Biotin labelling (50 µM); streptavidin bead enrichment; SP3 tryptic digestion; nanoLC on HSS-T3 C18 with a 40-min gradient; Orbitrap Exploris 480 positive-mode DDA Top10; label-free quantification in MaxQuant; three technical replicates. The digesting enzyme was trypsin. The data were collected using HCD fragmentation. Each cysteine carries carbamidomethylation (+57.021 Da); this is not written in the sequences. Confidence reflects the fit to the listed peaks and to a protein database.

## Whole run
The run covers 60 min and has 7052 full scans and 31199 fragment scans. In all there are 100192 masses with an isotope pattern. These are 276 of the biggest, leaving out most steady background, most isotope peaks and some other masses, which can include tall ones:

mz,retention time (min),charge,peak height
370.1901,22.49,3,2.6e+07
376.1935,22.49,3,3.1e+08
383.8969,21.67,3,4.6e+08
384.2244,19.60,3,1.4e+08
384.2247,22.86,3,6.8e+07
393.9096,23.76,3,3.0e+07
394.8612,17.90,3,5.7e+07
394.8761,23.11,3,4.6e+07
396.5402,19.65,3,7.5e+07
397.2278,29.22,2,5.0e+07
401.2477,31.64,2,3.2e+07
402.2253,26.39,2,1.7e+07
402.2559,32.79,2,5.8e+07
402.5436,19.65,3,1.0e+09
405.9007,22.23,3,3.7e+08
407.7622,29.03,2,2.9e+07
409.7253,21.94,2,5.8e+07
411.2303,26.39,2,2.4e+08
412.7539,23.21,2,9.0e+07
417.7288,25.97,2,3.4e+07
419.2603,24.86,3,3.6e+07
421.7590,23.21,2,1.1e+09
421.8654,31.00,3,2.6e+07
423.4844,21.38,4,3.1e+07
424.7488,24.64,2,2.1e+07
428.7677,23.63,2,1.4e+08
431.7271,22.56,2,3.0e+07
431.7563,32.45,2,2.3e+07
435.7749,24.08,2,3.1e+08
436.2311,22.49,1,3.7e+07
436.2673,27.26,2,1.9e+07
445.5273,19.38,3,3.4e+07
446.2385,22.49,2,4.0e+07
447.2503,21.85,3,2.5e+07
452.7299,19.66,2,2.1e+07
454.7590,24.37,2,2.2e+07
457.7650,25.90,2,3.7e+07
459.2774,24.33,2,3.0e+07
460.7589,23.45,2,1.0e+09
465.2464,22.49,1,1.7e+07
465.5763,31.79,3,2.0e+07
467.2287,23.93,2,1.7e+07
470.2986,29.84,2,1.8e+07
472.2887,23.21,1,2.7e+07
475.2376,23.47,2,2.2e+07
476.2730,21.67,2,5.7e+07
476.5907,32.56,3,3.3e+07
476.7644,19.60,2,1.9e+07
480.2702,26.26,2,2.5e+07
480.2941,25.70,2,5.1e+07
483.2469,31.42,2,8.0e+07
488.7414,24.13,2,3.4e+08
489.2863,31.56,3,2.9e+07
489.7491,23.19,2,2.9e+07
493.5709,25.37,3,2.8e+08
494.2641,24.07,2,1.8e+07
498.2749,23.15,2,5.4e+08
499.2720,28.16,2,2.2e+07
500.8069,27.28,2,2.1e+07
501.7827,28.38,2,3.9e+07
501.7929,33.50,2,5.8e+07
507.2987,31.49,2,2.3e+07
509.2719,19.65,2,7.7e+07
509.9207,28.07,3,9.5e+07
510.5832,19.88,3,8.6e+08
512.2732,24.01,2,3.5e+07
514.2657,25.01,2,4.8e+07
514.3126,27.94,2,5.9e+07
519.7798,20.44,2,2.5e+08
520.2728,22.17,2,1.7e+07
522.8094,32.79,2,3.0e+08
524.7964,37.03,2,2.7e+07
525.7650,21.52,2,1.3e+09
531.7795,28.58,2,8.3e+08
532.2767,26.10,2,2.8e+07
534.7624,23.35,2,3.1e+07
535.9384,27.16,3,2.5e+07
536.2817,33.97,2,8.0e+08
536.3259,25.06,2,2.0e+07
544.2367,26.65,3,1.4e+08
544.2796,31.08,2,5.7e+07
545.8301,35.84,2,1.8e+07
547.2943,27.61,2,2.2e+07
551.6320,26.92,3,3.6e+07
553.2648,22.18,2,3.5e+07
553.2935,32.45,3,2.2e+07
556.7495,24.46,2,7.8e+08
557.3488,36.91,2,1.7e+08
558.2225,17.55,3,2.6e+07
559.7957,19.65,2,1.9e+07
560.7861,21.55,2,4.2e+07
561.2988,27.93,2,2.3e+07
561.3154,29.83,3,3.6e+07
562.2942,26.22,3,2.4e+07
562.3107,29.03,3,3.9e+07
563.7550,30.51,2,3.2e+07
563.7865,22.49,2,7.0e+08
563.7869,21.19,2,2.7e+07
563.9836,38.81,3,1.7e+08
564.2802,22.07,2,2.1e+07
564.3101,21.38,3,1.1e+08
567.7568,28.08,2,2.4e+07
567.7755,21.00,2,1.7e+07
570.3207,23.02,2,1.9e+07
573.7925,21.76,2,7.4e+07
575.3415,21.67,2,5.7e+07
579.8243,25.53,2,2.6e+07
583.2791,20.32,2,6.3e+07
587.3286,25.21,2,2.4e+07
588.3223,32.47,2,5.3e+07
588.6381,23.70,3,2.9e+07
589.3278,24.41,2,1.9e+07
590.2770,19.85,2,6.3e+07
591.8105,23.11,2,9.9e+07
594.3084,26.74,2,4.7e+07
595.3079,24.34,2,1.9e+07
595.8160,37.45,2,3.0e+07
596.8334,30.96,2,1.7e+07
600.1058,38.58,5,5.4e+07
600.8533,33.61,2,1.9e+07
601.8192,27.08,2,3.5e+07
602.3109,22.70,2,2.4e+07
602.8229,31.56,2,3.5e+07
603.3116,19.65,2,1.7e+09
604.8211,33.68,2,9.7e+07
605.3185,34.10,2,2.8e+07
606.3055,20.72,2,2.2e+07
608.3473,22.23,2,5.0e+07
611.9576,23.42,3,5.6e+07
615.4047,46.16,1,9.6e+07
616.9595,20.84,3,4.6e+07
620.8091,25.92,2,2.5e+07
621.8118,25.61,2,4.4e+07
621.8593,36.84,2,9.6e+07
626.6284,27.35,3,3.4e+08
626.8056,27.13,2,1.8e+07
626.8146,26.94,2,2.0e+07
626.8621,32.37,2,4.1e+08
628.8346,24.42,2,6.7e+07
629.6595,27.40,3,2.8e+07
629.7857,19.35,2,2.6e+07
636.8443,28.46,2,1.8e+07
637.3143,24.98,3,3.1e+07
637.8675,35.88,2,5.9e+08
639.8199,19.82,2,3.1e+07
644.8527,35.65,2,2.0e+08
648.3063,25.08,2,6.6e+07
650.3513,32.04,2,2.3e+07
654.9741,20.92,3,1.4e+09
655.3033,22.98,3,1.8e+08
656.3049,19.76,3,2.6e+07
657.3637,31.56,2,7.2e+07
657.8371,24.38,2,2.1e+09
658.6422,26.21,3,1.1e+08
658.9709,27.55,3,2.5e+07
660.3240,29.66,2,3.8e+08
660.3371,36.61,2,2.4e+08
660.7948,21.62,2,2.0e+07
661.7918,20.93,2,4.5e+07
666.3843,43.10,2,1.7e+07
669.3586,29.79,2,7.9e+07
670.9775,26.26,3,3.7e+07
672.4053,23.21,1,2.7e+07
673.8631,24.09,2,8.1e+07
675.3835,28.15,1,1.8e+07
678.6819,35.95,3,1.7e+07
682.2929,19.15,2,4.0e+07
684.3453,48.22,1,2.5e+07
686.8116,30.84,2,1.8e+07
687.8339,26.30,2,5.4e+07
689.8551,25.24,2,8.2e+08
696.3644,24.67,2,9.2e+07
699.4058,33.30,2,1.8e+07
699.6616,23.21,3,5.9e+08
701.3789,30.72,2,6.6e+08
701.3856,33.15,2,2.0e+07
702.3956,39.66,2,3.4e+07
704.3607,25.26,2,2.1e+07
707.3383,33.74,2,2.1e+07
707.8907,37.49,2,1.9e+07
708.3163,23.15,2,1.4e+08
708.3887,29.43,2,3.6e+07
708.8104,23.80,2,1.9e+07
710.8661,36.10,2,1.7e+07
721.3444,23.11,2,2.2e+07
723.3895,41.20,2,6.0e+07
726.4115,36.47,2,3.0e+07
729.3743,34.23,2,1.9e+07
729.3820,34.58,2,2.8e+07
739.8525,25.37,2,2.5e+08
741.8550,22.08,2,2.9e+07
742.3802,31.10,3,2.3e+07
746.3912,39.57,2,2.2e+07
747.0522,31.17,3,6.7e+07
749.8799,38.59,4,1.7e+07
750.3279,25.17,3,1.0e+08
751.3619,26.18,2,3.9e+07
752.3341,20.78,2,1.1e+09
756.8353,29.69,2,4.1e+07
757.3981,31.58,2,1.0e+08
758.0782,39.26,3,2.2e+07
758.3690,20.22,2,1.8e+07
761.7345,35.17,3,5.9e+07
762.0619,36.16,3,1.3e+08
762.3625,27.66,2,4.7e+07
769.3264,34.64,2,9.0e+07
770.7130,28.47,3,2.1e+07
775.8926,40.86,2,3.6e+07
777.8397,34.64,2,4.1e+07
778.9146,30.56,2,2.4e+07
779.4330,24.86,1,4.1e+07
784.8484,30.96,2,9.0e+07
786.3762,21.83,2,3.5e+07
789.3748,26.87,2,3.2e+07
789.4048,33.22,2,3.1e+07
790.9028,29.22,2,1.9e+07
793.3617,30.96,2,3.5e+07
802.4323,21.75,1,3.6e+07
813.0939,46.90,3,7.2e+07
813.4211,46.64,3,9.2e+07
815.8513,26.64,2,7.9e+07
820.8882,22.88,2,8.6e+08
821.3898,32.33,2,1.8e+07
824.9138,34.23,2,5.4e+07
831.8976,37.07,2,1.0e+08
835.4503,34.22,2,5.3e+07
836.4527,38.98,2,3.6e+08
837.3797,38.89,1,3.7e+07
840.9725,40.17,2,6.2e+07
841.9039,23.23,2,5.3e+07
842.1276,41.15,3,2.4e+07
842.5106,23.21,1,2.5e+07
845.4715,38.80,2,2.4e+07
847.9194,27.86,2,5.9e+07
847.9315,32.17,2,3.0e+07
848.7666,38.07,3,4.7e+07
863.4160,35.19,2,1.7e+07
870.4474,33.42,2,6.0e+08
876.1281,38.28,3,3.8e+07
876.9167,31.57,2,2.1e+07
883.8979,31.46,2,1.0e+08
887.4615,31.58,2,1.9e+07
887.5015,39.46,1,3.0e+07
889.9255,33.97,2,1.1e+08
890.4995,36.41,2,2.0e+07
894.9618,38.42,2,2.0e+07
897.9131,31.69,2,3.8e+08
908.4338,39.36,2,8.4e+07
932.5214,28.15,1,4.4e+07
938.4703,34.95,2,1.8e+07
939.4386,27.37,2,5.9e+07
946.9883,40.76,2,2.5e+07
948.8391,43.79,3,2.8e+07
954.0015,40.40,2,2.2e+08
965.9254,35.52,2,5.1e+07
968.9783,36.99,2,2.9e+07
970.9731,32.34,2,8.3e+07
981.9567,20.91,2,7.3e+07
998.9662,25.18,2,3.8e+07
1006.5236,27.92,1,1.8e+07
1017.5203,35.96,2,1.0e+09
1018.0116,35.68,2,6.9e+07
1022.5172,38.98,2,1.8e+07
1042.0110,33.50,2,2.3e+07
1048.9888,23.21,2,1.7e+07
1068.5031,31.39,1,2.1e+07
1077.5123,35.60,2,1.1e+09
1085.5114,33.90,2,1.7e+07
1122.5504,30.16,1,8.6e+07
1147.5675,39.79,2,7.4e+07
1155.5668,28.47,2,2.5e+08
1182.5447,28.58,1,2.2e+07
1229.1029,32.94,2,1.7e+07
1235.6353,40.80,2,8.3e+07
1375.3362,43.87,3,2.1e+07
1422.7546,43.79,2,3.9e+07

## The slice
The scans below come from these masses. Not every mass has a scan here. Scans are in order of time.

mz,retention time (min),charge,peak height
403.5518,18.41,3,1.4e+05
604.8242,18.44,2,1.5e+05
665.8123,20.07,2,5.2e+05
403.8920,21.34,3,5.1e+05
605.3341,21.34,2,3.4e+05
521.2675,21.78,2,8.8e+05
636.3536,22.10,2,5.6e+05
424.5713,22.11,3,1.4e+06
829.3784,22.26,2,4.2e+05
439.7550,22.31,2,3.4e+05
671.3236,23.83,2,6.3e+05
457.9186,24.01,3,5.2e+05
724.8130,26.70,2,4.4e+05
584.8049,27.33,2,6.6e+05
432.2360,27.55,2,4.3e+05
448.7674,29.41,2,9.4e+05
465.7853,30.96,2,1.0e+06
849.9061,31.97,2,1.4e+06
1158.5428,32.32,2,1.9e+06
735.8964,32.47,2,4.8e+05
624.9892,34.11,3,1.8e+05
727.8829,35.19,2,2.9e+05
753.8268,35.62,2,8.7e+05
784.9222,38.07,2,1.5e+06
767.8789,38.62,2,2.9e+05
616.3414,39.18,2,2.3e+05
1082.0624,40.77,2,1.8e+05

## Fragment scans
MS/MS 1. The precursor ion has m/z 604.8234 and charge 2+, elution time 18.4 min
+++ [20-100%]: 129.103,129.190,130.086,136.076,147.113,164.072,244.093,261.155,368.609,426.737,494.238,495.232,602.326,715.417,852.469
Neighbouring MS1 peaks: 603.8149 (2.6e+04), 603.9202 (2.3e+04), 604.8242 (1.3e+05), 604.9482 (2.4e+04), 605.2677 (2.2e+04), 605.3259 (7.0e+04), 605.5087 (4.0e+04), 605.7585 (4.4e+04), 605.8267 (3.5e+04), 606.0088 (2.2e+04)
Fragment annotation:
| m/z | ion |
|---|---|
| 147.113 | y1 +K |
| 602.326 | y5 |
| 715.417 | y6 +I |
| 852.469 | y7 +H |
| 426.737 | y7++ |
| 244.093 | b2 +EN |
| 494.238 | b4 +IH |
| 129.103 | y1-H2O |
| 130.086 | y1-NH3 |
Match: ENIHINNNIK (high)

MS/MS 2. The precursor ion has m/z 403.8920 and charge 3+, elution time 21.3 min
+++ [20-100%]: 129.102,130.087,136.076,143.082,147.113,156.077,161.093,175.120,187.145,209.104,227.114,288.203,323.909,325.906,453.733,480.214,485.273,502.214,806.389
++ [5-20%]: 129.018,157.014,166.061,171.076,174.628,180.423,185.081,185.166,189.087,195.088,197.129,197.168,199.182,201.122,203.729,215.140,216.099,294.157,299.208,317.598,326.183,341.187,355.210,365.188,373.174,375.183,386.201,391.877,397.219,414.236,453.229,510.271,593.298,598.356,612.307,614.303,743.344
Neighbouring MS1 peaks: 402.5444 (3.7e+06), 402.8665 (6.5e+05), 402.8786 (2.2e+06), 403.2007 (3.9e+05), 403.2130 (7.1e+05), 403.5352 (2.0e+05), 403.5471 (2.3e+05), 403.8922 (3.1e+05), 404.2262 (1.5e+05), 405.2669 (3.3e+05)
Fragment annotation:
| m/z | ion |
|---|---|
| 156.077 | y1 +H |
| 227.114 | y2 +A |
| 326.183 | y3 +V |
| 397.219 | y4 +A |
| 612.307 | y6 +TN |
| 299.208 | b3 +KVA |
| 414.236 | b4 +D |
| 485.273 | b5 +A |
| 598.356 | b6 +L |
| 209.104 | y2-H2O |
Match: KVADALTNAVAH (high)

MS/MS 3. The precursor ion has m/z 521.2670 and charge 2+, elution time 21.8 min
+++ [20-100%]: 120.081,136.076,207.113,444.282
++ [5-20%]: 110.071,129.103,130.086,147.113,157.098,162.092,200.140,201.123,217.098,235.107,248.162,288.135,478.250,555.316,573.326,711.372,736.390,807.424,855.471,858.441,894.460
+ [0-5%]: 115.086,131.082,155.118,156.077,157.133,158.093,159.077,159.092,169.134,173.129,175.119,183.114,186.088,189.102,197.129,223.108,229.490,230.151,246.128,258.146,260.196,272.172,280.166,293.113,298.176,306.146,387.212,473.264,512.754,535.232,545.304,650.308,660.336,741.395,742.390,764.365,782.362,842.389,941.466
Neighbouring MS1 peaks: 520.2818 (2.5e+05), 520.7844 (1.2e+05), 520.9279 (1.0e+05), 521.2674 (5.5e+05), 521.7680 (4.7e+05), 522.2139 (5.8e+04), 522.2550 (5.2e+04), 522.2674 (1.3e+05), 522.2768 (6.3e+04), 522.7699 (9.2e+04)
Fragment annotation:
| m/z | ion |
|---|---|
| 147.113 | y1 +K |
| 248.162 | y2 +T |
| 444.282 | y4 +PV |
| 573.326 | y5 +E |
| 736.390 | y6 +Y |
| 807.424 | y7 +A |
| 894.460 | y8 +S |
| 235.107 | b2 +FS |
| 306.146 | b3 +A |
| 129.103 | y1-H2O |
| 130.086 | y1-NH3 |
| 230.151 | y2-H2O |
| 555.316 | y5-H2O |
| 217.098 | b2-H2O |
| 288.135 | b3-H2O |
| 207.113 | a2 |
| 512.754 | precursor-NH3++ |
| 131.082 | internal SA-CO |
| 159.077 | internal SA |
| 169.134 | internal PV-CO |
| 173.129 | internal VT-CO |
| 183.114 | internal VT-H2O |
| 197.129 | internal PV |
| 201.123 | internal VT |
| 280.166 | internal PVT-H2O |
| 293.113 | internal YE |
| 298.176 | internal PVT |
| 120.081 | immonium F |
| 136.076 | immonium Y |
Match: FSAYEPVTK (high)

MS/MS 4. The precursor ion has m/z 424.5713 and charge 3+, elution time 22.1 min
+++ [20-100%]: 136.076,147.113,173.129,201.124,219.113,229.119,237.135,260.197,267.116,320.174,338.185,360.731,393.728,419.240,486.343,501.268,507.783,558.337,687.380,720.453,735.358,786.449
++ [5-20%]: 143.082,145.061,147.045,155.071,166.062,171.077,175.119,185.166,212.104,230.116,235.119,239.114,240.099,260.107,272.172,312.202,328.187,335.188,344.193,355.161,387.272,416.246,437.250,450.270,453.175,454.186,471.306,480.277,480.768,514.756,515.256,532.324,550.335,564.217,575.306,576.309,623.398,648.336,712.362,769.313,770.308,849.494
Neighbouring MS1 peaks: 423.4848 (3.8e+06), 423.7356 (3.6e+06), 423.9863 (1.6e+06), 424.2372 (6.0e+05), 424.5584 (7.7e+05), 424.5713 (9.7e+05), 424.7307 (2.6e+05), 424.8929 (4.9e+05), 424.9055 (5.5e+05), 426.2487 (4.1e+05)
Fragment annotation:
| m/z | ion |
|---|---|
| 175.119 | y1 +R |
| 272.172 | y2 +P |
| 471.306 | y4 +AK |
| 558.337 | y5 +S |
| 687.380 | y6 +E |
| 344.193 | y6++ |
| 786.449 | y7 +V |
| 393.728 | y7++ |
| 450.270 | y8++ +I |
| 507.783 | y9++ +D |
| 145.061 | b2 +GS |
| 335.188 | y6-H2O++ |
| 355.161 | b4-H2O |
| 328.187 | internal DIV |
Match: GSIDIVESAKPR (high)
Probably co-isolated: VHTVLISTQHAEDIK, charge 4, m/z 423.48; its peaks: y1 147.113, b2 237.135, y2 260.197, b3 338.185, b4 437.250, b5 550.335, y5 575.306, y6 712.362

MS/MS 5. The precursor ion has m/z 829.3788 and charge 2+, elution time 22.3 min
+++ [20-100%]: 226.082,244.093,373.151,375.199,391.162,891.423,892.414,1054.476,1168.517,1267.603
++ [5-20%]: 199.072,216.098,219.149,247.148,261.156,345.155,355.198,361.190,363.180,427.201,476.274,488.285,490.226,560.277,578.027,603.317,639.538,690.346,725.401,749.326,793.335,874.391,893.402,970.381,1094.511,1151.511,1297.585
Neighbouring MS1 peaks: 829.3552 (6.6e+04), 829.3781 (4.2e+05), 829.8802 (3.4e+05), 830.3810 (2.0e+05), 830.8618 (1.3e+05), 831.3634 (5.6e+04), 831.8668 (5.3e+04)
Fragment annotation:
| m/z | ion |
|---|---|
| 261.156 | y2 +NK |
| 375.199 | y3 +N |
| 488.285 | y4 +I |
| 603.317 | y5 +D |
| 690.346 | y6 +S |
| 891.423 | y8 +SN |
| 1054.476 | y9 +Y |
| 1168.517 | y10 +N |
| 1267.603 | y11 +V |
| 244.093 | b2 +EN |
| 391.162 | b3 +F |
| 490.226 | b4 +V |
| 874.391 | y8-NH3 |
| 1151.511 | y10-NH3 |
| 226.082 | b2-H2O |
| 373.151 | b3-H2O |
| 749.326 | b6-H2O |
| 216.098 | a2 |
| 361.190 | internal NFV |
Match: ENFVNYSNSDINNK (high)

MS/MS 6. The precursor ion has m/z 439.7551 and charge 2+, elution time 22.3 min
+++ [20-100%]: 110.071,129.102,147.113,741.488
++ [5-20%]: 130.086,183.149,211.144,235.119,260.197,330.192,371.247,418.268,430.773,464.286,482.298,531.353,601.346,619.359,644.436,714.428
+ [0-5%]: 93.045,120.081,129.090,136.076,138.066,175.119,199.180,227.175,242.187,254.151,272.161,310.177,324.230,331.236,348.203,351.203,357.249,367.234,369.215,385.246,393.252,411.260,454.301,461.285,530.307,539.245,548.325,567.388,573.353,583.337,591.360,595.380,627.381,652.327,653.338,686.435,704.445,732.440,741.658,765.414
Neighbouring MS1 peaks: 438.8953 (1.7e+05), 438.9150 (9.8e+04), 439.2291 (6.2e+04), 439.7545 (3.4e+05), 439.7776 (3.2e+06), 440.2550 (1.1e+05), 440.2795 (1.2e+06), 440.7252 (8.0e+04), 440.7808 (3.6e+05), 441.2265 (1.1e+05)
Fragment annotation:
| m/z | ion |
|---|---|
| 147.113 | y1 +K |
| 310.177 | y2 +Y |
| 539.245 | y4 +ND |
| 652.327 | y5 +I |
| 765.414 | y6 +I |
| 227.175 | b2 +II |
| 454.301 | b4 +IN |
| 129.102 | y1-H2O |
| 130.086 | y1-NH3 |
| 199.180 | a2 |
| 136.076 | immonium Y |
Match: IIINDYK (low) or LLNDYIK (very low) or LLYDNLK (very low)
Probably co-isolated: HPIISALK, charge 2, m/z 439.78; its peaks: b2 235.119, y2 260.197, y3 331.236, b3 348.203, y4 418.268, b4 461.285, y5 531.353, b6 619.359, y6 644.436, b7 732.440, y7 741.488

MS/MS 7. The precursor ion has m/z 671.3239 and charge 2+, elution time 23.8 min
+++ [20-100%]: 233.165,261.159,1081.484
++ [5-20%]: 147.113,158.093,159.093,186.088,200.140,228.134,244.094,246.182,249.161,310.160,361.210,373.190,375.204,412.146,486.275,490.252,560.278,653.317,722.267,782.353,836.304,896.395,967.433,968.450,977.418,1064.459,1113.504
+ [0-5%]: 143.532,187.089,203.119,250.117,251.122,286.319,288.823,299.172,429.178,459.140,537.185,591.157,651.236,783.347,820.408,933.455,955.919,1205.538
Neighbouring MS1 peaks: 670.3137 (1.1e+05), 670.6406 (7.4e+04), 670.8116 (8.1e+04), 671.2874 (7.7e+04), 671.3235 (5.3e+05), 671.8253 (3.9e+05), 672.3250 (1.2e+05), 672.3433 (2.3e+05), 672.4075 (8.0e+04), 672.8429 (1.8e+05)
Fragment annotation:
| m/z | ion |
|---|---|
| 147.113 | y1 +K |
| 246.182 | y2 +V |
| 361.210 | y3 +D |
| 490.252 | y4 +E |
| 653.317 | y5 +Y |
| 782.353 | y6 +E |
| 896.395 | y7 +N |
| 967.433 | y8 +A |
| 1081.484 | y9 +N |
| 261.159 | b2 +FI |
| 375.204 | b3 +N |
| 560.278 | b5 +AN |
| 1064.459 | y9-NH3 |
| 233.165 | a2 |
| 158.093 | internal NA-CO |
| 186.088 | internal NA |
| 200.140 | internal IN-CO |
| 228.134 | internal IN |
| 244.094 | internal NE |
| 299.172 | internal INA |
| 537.185 | internal EYED |
Match: FINANEYEDVK (high)

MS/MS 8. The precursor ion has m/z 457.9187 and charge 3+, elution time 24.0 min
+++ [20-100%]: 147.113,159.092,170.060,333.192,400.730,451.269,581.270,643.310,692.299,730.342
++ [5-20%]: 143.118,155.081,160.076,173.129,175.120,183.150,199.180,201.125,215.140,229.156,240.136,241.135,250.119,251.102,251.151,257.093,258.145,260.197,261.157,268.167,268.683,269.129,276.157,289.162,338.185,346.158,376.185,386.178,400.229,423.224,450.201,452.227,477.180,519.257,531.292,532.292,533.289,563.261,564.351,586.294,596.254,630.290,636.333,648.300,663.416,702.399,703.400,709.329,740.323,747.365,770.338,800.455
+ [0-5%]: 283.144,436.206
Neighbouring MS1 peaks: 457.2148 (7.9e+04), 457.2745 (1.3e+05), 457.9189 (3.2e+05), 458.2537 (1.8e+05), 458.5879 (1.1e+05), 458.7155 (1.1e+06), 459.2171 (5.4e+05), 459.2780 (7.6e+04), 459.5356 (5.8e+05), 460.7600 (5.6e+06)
Fragment annotation:
| m/z | ion |
|---|---|
| 175.120 | y1 +R |
| 289.162 | y2 +N |
| 452.227 | y3 +Y |
| 581.270 | y4 +E |
| 709.329 | y5 +Q |
| 201.125 | b2 +TV |
| 338.185 | b3 +H |
| 451.269 | b4 +L |
| 564.351 | b5 +I |
| 663.416 | b6 +V |
| 563.261 | y4-H2O |
| 692.299 | y5-NH3 |
| 346.158 | y5-H2O++ |
| 533.289 | b9-H2O++ |
| 173.129 | a2 |
Match: TVHLIVQEYNR (high)

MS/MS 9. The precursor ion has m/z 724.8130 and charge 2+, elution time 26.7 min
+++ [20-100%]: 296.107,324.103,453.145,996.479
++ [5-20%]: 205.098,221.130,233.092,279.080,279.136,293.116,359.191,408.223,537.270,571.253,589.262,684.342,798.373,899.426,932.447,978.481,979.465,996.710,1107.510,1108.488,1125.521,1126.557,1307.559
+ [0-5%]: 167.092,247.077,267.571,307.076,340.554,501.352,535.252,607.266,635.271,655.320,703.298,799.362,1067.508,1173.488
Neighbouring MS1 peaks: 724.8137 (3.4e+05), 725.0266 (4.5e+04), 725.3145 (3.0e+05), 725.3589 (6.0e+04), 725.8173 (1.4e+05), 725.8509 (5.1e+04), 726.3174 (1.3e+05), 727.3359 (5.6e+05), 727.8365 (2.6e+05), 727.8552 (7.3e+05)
Fragment annotation:
| m/z | ion |
|---|---|
| 408.223 | y3 +NFK |
| 537.270 | y4 +E |
| 684.342 | y5 +F |
| 798.373 | y6 +N |
| 899.426 | y7 +T |
| 996.479 | y8 +P |
| 1125.521 | y9 +E |
| 324.103 | b2 +CY |
| 453.145 | b3 +E |
| 978.481 | y8-H2O |
| 979.465 | y8-NH3 |
| 1107.510 | y9-H2O |
| 1108.488 | y9-NH3 |
| 296.107 | a2 |
| 293.116 | internal YE |
| 589.262 | internal PTNFE |
Match: CYEPTNFENFK (high)

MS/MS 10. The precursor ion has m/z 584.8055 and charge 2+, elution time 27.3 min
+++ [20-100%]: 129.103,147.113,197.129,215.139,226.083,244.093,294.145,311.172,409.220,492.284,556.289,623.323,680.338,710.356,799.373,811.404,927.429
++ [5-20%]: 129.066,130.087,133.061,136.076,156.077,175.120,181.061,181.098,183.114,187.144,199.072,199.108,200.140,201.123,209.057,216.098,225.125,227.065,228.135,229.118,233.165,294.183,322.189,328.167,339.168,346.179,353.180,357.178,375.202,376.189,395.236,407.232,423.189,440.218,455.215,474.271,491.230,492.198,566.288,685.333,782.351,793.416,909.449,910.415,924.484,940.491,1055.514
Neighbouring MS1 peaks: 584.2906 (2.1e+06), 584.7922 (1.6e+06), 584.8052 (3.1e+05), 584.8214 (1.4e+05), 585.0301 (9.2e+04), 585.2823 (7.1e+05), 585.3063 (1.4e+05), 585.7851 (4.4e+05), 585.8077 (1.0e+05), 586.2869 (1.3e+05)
Fragment annotation:
| m/z | ion |
|---|---|
| 147.113 | y1 +K |
| 566.288 | y4 +YQQ |
| 680.338 | y5 +N |
| 793.416 | y6 +I |
| 940.491 | y7 +F |
| 1055.514 | y8 +D |
| 229.118 | b2 +LD |
| 376.189 | b3 +F |
| 129.103 | y1-H2O |
| 130.087 | y1-NH3 |
| 201.123 | a2 |
| 136.076 | immonium Y |
Match: LDFINYQQK (fairly high)

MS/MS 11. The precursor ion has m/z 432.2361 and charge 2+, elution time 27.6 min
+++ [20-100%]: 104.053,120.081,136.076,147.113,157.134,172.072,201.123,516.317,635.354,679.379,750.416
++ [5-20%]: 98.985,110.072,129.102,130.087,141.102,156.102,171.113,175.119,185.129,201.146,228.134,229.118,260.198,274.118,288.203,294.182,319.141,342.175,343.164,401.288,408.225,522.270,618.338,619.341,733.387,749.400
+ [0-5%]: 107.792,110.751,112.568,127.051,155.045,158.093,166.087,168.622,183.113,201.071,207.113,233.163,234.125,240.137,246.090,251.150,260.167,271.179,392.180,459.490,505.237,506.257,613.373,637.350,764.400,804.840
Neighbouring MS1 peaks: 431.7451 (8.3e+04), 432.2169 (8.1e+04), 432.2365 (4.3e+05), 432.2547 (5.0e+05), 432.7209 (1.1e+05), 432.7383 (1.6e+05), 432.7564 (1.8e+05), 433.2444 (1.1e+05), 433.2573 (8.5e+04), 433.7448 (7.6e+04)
Fragment annotation:
| m/z | ion |
|---|---|
| 147.113 | y1 +K |
| 294.182 | y2 +F |
| 408.225 | y3 +N |
| 522.270 | y4 +N |
| 635.354 | y5 +L |
| 229.118 | b2 +DI |
| 129.102 | y1-H2O |
| 130.087 | y1-NH3 |
| 505.237 | y4-NH3 |
| 201.123 | a2 |
| 342.175 | internal LNN |
| 120.081 | immonium F |
Match: DILNNFK (fairly high)

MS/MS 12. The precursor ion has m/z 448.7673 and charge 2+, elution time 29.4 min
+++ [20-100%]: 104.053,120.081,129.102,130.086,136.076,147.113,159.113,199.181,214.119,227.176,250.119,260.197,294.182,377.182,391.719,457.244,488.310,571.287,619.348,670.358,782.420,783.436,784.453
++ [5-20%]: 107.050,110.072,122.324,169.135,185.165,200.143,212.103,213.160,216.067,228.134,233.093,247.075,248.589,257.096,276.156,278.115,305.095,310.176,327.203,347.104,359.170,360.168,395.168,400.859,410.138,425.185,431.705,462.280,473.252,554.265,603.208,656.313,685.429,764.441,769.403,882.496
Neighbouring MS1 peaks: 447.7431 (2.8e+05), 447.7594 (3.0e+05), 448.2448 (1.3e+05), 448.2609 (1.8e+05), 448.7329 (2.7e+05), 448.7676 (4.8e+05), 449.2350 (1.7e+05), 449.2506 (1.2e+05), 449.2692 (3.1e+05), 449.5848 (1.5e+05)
Fragment annotation:
| m/z | ion |
|---|---|
| 147.113 | y1 +K |
| 294.182 | y2 +F |
| 457.244 | y3 +Y |
| 571.287 | y4 +N |
| 670.358 | y5 +V |
| 783.436 | y6 +L |
| 227.176 | b2 +IL |
| 129.102 | y1-H2O |
| 130.086 | y1-NH3 |
| 554.265 | y4-NH3 |
| 199.181 | a2 |
| 185.165 | internal LV-CO |
| 213.160 | internal LV |
| 214.119 | internal VN |
| 250.119 | internal NY-CO |
| 278.115 | internal NY |
| 327.203 | internal LVN |
| 377.182 | internal VNY |
| 425.185 | internal NYF |
| 120.081 | immonium F |
| 136.076 | immonium Y |
Match: ILVNYFK (high)

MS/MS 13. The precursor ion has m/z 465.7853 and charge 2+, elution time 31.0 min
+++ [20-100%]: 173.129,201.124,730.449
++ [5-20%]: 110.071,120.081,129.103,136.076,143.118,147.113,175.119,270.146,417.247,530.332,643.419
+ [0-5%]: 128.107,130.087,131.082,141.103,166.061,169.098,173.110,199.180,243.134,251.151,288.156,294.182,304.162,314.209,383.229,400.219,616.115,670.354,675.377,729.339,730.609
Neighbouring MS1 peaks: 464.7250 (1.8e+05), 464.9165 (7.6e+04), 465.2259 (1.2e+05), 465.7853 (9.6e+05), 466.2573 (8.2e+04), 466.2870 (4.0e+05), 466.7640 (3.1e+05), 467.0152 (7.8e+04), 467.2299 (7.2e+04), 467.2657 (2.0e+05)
Fragment annotation:
| m/z | ion |
|---|---|
| 175.119 | y1 +R |
| 304.162 | y2 +E |
| 417.247 | y3 +L |
| 530.332 | y4 +I |
| 643.419 | y5 +L |
| 730.449 | y6 +S |
| 201.124 | b2 +SI |
| 288.156 | b3 +S |
| 400.219 | y3-NH3 |
| 270.146 | b3-H2O |
| 383.229 | b4-H2O |
| 173.129 | a2 |
| 243.134 | internal LE |
| 314.209 | internal ISL |
Match: SISLILER (high)

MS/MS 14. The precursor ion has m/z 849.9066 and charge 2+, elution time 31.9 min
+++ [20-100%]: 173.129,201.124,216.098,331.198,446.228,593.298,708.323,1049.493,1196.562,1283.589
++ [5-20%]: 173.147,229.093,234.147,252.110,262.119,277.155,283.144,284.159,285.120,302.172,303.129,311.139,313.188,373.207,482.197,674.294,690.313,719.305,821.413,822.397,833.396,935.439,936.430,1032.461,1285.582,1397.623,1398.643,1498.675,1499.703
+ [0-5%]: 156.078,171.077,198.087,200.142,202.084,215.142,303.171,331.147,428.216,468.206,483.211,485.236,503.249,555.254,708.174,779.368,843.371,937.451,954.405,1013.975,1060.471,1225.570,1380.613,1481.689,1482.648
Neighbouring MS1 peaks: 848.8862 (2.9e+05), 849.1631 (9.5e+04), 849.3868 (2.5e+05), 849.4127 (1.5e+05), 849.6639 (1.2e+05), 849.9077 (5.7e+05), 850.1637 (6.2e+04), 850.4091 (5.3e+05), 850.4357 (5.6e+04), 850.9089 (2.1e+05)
Fragment annotation:
| m/z | ion |
|---|---|
| 234.147 | y2 +SK |
| 331.198 | y3 +P |
| 446.228 | y4 +D |
| 593.298 | y5 +F |
| 708.323 | y6 +D |
| 821.413 | y7 +L |
| 935.439 | y8 +N |
| 1049.493 | y9 +N |
| 1196.562 | y10 +F |
| 1283.589 | y11 +S |
| 1397.623 | y12 +N |
| 1498.675 | y13 +T |
| 201.124 | b2 +SL |
| 302.172 | b3 +T |
| 503.249 | b5 +NS |
| 313.188 | y3-H2O |
| 428.216 | y4-H2O |
| 690.313 | y6-H2O |
| 1032.461 | y9-NH3 |
| 1380.613 | y12-NH3 |
| 284.159 | b3-H2O |
| 485.236 | b5-H2O |
| 173.129 | a2 |
| 198.087 | internal TN-H2O |
| 202.084 | internal NS |
| 216.098 | internal TN |
| 229.093 | internal NN |
| 262.119 | internal FN |
| 285.120 | internal TNS-H2O |
| 303.129 | internal TNS |
Match: SLTNSFNNLDFDPSK (high)

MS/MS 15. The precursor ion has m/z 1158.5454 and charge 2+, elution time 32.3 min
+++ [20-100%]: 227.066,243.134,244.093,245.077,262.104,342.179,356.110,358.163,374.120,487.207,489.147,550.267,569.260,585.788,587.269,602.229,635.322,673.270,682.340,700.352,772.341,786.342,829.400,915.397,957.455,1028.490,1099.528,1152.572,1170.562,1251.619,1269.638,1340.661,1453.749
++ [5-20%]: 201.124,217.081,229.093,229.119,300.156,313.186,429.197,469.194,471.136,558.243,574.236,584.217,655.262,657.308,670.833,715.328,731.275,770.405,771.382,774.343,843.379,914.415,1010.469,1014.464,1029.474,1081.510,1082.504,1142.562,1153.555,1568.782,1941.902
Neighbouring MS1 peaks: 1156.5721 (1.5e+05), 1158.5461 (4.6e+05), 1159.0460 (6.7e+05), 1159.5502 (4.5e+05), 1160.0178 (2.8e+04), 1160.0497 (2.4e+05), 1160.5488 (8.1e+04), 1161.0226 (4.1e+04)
Fragment annotation:
| m/z | ion |
|---|---|
| 262.104 | y2 +EN |
| 587.269 | b5 |
| 700.352 | b6 +L |
| 829.400 | b7 +E |
| 957.455 | b8 +Q |
| 1028.490 | b9 +A |
| 1099.528 | b10 +A |
| 550.267 | b10++ |
| 1170.562 | b11 +A |
| 585.788 | b11++ |
| 1269.638 | b12 +V |
| 635.322 | b12++ |
| 1340.661 | b13 +A |
| 670.833 | b13++ |
| 1453.749 | b14 +I |
| 1568.782 | b15 +D |
| 1941.902 | b18 +EED |
| 244.093 | y2-H2O |
| 245.077 | y2-NH3 |
| 358.163 | y3-NH3 |
| 602.229 | y5-NH3 |
| 731.275 | y6-NH3 |
| 569.260 | b5-H2O |
| 682.340 | b6-H2O |
| 1010.469 | b9-H2O |
| 1081.510 | b10-H2O |
| 1082.504 | b10-NH3 |
| 1153.555 | b11-NH3 |
| 1251.619 | b12-H2O |
| 201.124 | internal ID-CO |
| 229.119 | internal ID |
| 243.134 | internal EL |
| 300.156 | internal AID |
| 313.186 | internal AAAV |
| 342.179 | internal QAAA |
| 356.110 | internal DEE-H2O |
| 374.120 | internal DEE |
| 429.197 | internal AIDE |
| 487.207 | internal IDEE |
| 489.147 | internal DEED |
Match: EAEKELEQAAAVAIDEEDIEN (high)

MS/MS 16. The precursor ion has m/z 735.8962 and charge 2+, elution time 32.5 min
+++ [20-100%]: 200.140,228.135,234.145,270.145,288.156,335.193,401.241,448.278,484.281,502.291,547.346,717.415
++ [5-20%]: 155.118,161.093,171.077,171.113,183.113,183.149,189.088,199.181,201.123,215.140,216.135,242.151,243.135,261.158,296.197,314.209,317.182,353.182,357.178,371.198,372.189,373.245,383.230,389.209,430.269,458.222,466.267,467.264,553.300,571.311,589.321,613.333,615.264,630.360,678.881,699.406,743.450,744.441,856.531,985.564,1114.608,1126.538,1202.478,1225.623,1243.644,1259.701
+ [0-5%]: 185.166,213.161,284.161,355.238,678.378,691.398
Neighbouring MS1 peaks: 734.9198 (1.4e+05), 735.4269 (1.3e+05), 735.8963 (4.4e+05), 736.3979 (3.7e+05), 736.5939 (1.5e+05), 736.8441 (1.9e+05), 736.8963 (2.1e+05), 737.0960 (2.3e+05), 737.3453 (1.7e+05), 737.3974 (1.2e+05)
Fragment annotation:
| m/z | ion |
|---|---|
| 261.158 | y2 +NK |
| 389.209 | y3 +Q |
| 502.291 | y4 +L |
| 630.360 | y5 +Q |
| 743.450 | y6 +I |
| 856.531 | y7 +I |
| 985.564 | y8 +E |
| 1114.608 | y9 +E |
| 1243.644 | y10 +E |
| 678.881 | y11++ +L |
| 228.135 | b2 +NL |
| 357.178 | b3 +E |
| 615.264 | b5 +EE |
| 372.189 | y3-NH3 |
| 613.333 | y5-NH3 |
| 484.281 | y8-H2O++ |
| 1225.623 | y10-H2O |
| 200.140 | a2 |
Match: NLEEEIIQLQNK (high)

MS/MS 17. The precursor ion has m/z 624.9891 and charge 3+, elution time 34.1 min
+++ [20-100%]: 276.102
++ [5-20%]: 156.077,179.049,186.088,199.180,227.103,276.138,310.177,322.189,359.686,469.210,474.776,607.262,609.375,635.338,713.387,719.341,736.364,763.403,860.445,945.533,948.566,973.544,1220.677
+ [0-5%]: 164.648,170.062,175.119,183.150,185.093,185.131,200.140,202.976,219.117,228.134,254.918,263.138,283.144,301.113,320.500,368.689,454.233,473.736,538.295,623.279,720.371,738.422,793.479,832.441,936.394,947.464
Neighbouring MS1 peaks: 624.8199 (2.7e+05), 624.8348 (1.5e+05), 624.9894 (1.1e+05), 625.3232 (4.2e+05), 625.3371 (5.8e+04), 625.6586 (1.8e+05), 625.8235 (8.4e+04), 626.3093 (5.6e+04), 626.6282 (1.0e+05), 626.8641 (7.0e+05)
Fragment annotation:
| m/z | ion |
|---|---|
| 310.177 | y2 +YK |
| 538.295 | y4 +EV |
| 635.338 | y5 +P |
| 763.403 | y7 +GA |
| 623.279 | b5 |
| 736.364 | b6 +I |
| 368.689 | b6++ |
| 719.341 | b6-NH3 |
| 359.686 | b6-H2O++ |
| 473.736 | b8-NH3++ |
Match: QELHDILNFGAPEVYK (fairly high)

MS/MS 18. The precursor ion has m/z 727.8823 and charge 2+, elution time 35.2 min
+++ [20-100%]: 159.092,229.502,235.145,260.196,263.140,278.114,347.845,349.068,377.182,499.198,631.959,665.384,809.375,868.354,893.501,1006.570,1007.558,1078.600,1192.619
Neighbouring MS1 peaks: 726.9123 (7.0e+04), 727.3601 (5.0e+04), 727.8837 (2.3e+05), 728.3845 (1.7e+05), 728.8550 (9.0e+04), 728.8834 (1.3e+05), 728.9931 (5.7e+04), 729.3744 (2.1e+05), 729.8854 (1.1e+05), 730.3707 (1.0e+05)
Fragment annotation:
| m/z | ion |
|---|---|
| 260.196 | y2 +IK |
| 665.384 | y5 +YEL |
| 893.501 | y7 +DI |
| 1007.558 | y8 +N |
| 1192.619 | y10 +NA |
| 263.140 | b2 +VY |
| 377.182 | b3 +N |
| 235.145 | a2 |
| 278.114 | internal YN |
Match: VYNANDIYELIK (high)

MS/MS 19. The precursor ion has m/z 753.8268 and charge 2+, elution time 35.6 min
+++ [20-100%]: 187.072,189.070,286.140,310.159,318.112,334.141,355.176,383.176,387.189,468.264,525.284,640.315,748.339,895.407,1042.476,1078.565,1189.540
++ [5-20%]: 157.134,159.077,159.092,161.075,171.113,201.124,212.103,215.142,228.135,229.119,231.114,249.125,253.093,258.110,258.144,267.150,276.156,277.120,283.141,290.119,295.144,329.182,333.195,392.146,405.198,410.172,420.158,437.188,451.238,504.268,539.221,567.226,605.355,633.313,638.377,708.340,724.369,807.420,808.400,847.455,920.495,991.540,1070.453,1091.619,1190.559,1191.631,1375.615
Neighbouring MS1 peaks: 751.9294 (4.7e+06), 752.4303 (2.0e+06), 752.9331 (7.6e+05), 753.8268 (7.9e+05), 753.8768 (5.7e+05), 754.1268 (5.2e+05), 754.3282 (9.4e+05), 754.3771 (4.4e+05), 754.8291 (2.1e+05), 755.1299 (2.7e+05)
Fragment annotation:
| m/z | ion |
|---|---|
| 276.156 | y2 +EK |
| 405.198 | y3 +E |
| 504.268 | y4 +V |
| 633.313 | y5 +E |
| 748.339 | y6 +D |
| 895.407 | y7 +F |
| 1042.476 | y8 +F |
| 1189.540 | y9 +F |
| 1375.615 | y11 +GE |
| 189.070 | b2 +MG |
| 318.112 | b3 +E |
| 258.144 | y2-H2O |
| 387.189 | y3-H2O |
| 161.075 | a2 |
| 290.119 | a3 |
| 334.141 | internal GEF |
| 392.146 | internal FDE |
| 410.172 | internal FFD |
Match: MGEFFFDEVEEK (high)
Probably co-isolated: VADALTNAVAHVDDM[+15.9949]PNALSALSDLHAHK, charge 4, m/z 753.88; its peaks: b2 171.113, b3 286.140, y5 605.355, y8 920.495, y9 991.540, y10 1078.565

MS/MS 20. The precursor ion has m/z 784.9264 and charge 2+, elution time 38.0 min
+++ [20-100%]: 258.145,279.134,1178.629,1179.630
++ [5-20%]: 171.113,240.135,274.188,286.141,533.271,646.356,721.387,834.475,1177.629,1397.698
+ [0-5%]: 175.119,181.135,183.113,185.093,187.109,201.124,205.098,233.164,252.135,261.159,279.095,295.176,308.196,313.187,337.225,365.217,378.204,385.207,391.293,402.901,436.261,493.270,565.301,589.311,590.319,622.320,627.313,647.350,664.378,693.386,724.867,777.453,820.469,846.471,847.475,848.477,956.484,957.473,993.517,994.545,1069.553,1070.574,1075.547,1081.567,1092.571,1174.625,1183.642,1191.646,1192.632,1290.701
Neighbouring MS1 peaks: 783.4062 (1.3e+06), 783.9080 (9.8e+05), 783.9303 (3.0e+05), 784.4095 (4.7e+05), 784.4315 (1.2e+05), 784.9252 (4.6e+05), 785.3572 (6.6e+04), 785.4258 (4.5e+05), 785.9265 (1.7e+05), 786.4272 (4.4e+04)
Fragment annotation:
| m/z | ion |
|---|---|
| 279.134 | y2 +PY |
| 378.204 | y3 +V |
| 252.135 | b3 +GPP |
| 365.217 | b4 +I |
| 493.270 | b5 +Q |
| 622.320 | b6 +E |
| 721.387 | b7 +V |
| 834.475 | b8 +I |
| 1092.571 | b11 +NSG |
| 1191.646 | b12 +V |
| 1290.701 | b13 +V |
| 1075.547 | b11-NH3 |
| 1174.625 | b12-NH3 |
| 337.225 | a4 |
| 308.196 | internal PPI |
| 565.301 | internal PPIQE |
Match: GPPIQEVINSGVVPY (fairly high)

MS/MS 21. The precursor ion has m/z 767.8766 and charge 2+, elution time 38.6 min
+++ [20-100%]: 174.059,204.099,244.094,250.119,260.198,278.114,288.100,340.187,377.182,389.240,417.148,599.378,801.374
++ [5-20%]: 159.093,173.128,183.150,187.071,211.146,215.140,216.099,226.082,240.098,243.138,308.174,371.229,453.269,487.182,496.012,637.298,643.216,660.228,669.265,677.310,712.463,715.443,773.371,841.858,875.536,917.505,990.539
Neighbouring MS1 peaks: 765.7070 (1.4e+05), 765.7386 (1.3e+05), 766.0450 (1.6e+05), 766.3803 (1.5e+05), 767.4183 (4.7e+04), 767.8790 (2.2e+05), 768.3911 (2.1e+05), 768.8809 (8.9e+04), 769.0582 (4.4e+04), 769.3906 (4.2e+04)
Fragment annotation:
| m/z | ion |
|---|---|
| 260.198 | y2 +IK |
| 389.240 | y3 +E |
| 599.378 | y5 +PI |
| 712.463 | y6 +L |
| 875.536 | y7 +Y |
| 990.539 | y8 +D |
| 174.059 | b1 +[+42.0106]-M |
| 288.100 | b2 +N |
| 417.148 | b3 +E |
| 660.228 | b5 +QD |
| 371.229 | y3-H2O |
| 340.187 | internal PIE |
| 453.269 | internal LPIE |
| 487.182 | internal NEQD |
Match: [+42.0106]-MNEQDYLPIEIK (high)

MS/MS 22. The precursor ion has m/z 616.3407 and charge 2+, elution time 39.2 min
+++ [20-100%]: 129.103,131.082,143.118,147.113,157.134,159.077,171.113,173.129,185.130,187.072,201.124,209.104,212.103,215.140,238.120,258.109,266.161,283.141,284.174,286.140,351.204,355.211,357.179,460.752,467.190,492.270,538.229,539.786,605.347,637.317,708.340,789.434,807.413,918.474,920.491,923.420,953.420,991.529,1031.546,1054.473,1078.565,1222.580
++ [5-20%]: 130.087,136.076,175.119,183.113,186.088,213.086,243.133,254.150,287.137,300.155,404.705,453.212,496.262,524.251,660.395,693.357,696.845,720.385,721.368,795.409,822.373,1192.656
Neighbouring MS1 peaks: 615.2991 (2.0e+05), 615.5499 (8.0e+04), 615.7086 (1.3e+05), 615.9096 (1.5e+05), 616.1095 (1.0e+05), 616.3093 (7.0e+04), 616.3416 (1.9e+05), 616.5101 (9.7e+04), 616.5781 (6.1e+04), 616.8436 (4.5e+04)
Fragment annotation:
| m/z | ion |
|---|---|
| 175.119 | y1 +R |
| 660.395 | y6 |
| 789.434 | y7 +E |
| 918.474 | y8 +E |
| 1031.546 | y9 +I |
| 201.124 | b2 +SI |
| 183.113 | b2-H2O |
| 173.129 | a2 |
Match: SIIEEALMGIR (fairly high)

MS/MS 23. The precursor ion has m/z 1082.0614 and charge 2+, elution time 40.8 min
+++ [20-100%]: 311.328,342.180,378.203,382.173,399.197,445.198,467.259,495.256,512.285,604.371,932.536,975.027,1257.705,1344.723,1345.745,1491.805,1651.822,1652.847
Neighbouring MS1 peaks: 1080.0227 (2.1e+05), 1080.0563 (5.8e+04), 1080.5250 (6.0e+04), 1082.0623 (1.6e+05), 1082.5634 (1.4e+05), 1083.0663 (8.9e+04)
Fragment annotation:
| m/z | ion |
|---|---|
| 378.203 | y4 |
| 604.371 | y6 +LL |
| 932.536 | y9 +TNL |
| 1257.705 | y12 +PID |
| 1344.723 | y13 +S |
| 1491.805 | y14 +F |
| 1651.822 | y15 +C |
| 399.197 | b4 |
| 512.285 | b5 +I |
| 382.173 | b4-NH3 |
| 495.256 | b5-NH3 |
Match: GINNICFSPIDTNLLLSSGK (fairly high)

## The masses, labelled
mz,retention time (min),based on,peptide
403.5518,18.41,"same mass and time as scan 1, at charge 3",ENIHINNNIK
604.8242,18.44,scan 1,ENIHINNNIK
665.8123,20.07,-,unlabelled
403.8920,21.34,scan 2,KVADALTNAVAH
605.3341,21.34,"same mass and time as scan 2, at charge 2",KVADALTNAVAH
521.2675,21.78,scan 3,FSAYEPVTK
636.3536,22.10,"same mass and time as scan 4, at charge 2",GSIDIVESAKPR
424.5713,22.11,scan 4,GSIDIVESAKPR
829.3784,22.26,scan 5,ENFVNYSNSDINNK
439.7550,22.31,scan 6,IIINDYK (only a guess)
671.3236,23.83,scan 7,FINANEYEDVK
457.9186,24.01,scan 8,TVHLIVQEYNR
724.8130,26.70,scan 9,CYEPTNFENFK
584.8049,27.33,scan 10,LDFINYQQK
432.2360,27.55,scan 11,DILNNFK
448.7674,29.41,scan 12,ILVNYFK
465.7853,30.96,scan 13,SISLILER
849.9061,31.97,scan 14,SLTNSFNNLDFDPSK
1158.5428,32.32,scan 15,EAEKELEQAAAVAIDEEDIEN
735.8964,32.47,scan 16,NLEEEIIQLQNK
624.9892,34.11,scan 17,QELHDILNFGAPEVYK
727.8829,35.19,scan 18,VYNANDIYELIK
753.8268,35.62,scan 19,MGEFFFDEVEEK
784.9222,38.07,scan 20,GPPIQEVINSGVVPY
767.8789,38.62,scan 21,[+42.0106]-MNEQDYLPIEIK
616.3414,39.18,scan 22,SIIEEALMGIR
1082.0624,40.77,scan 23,GINNICFSPIDTNLLLSSGK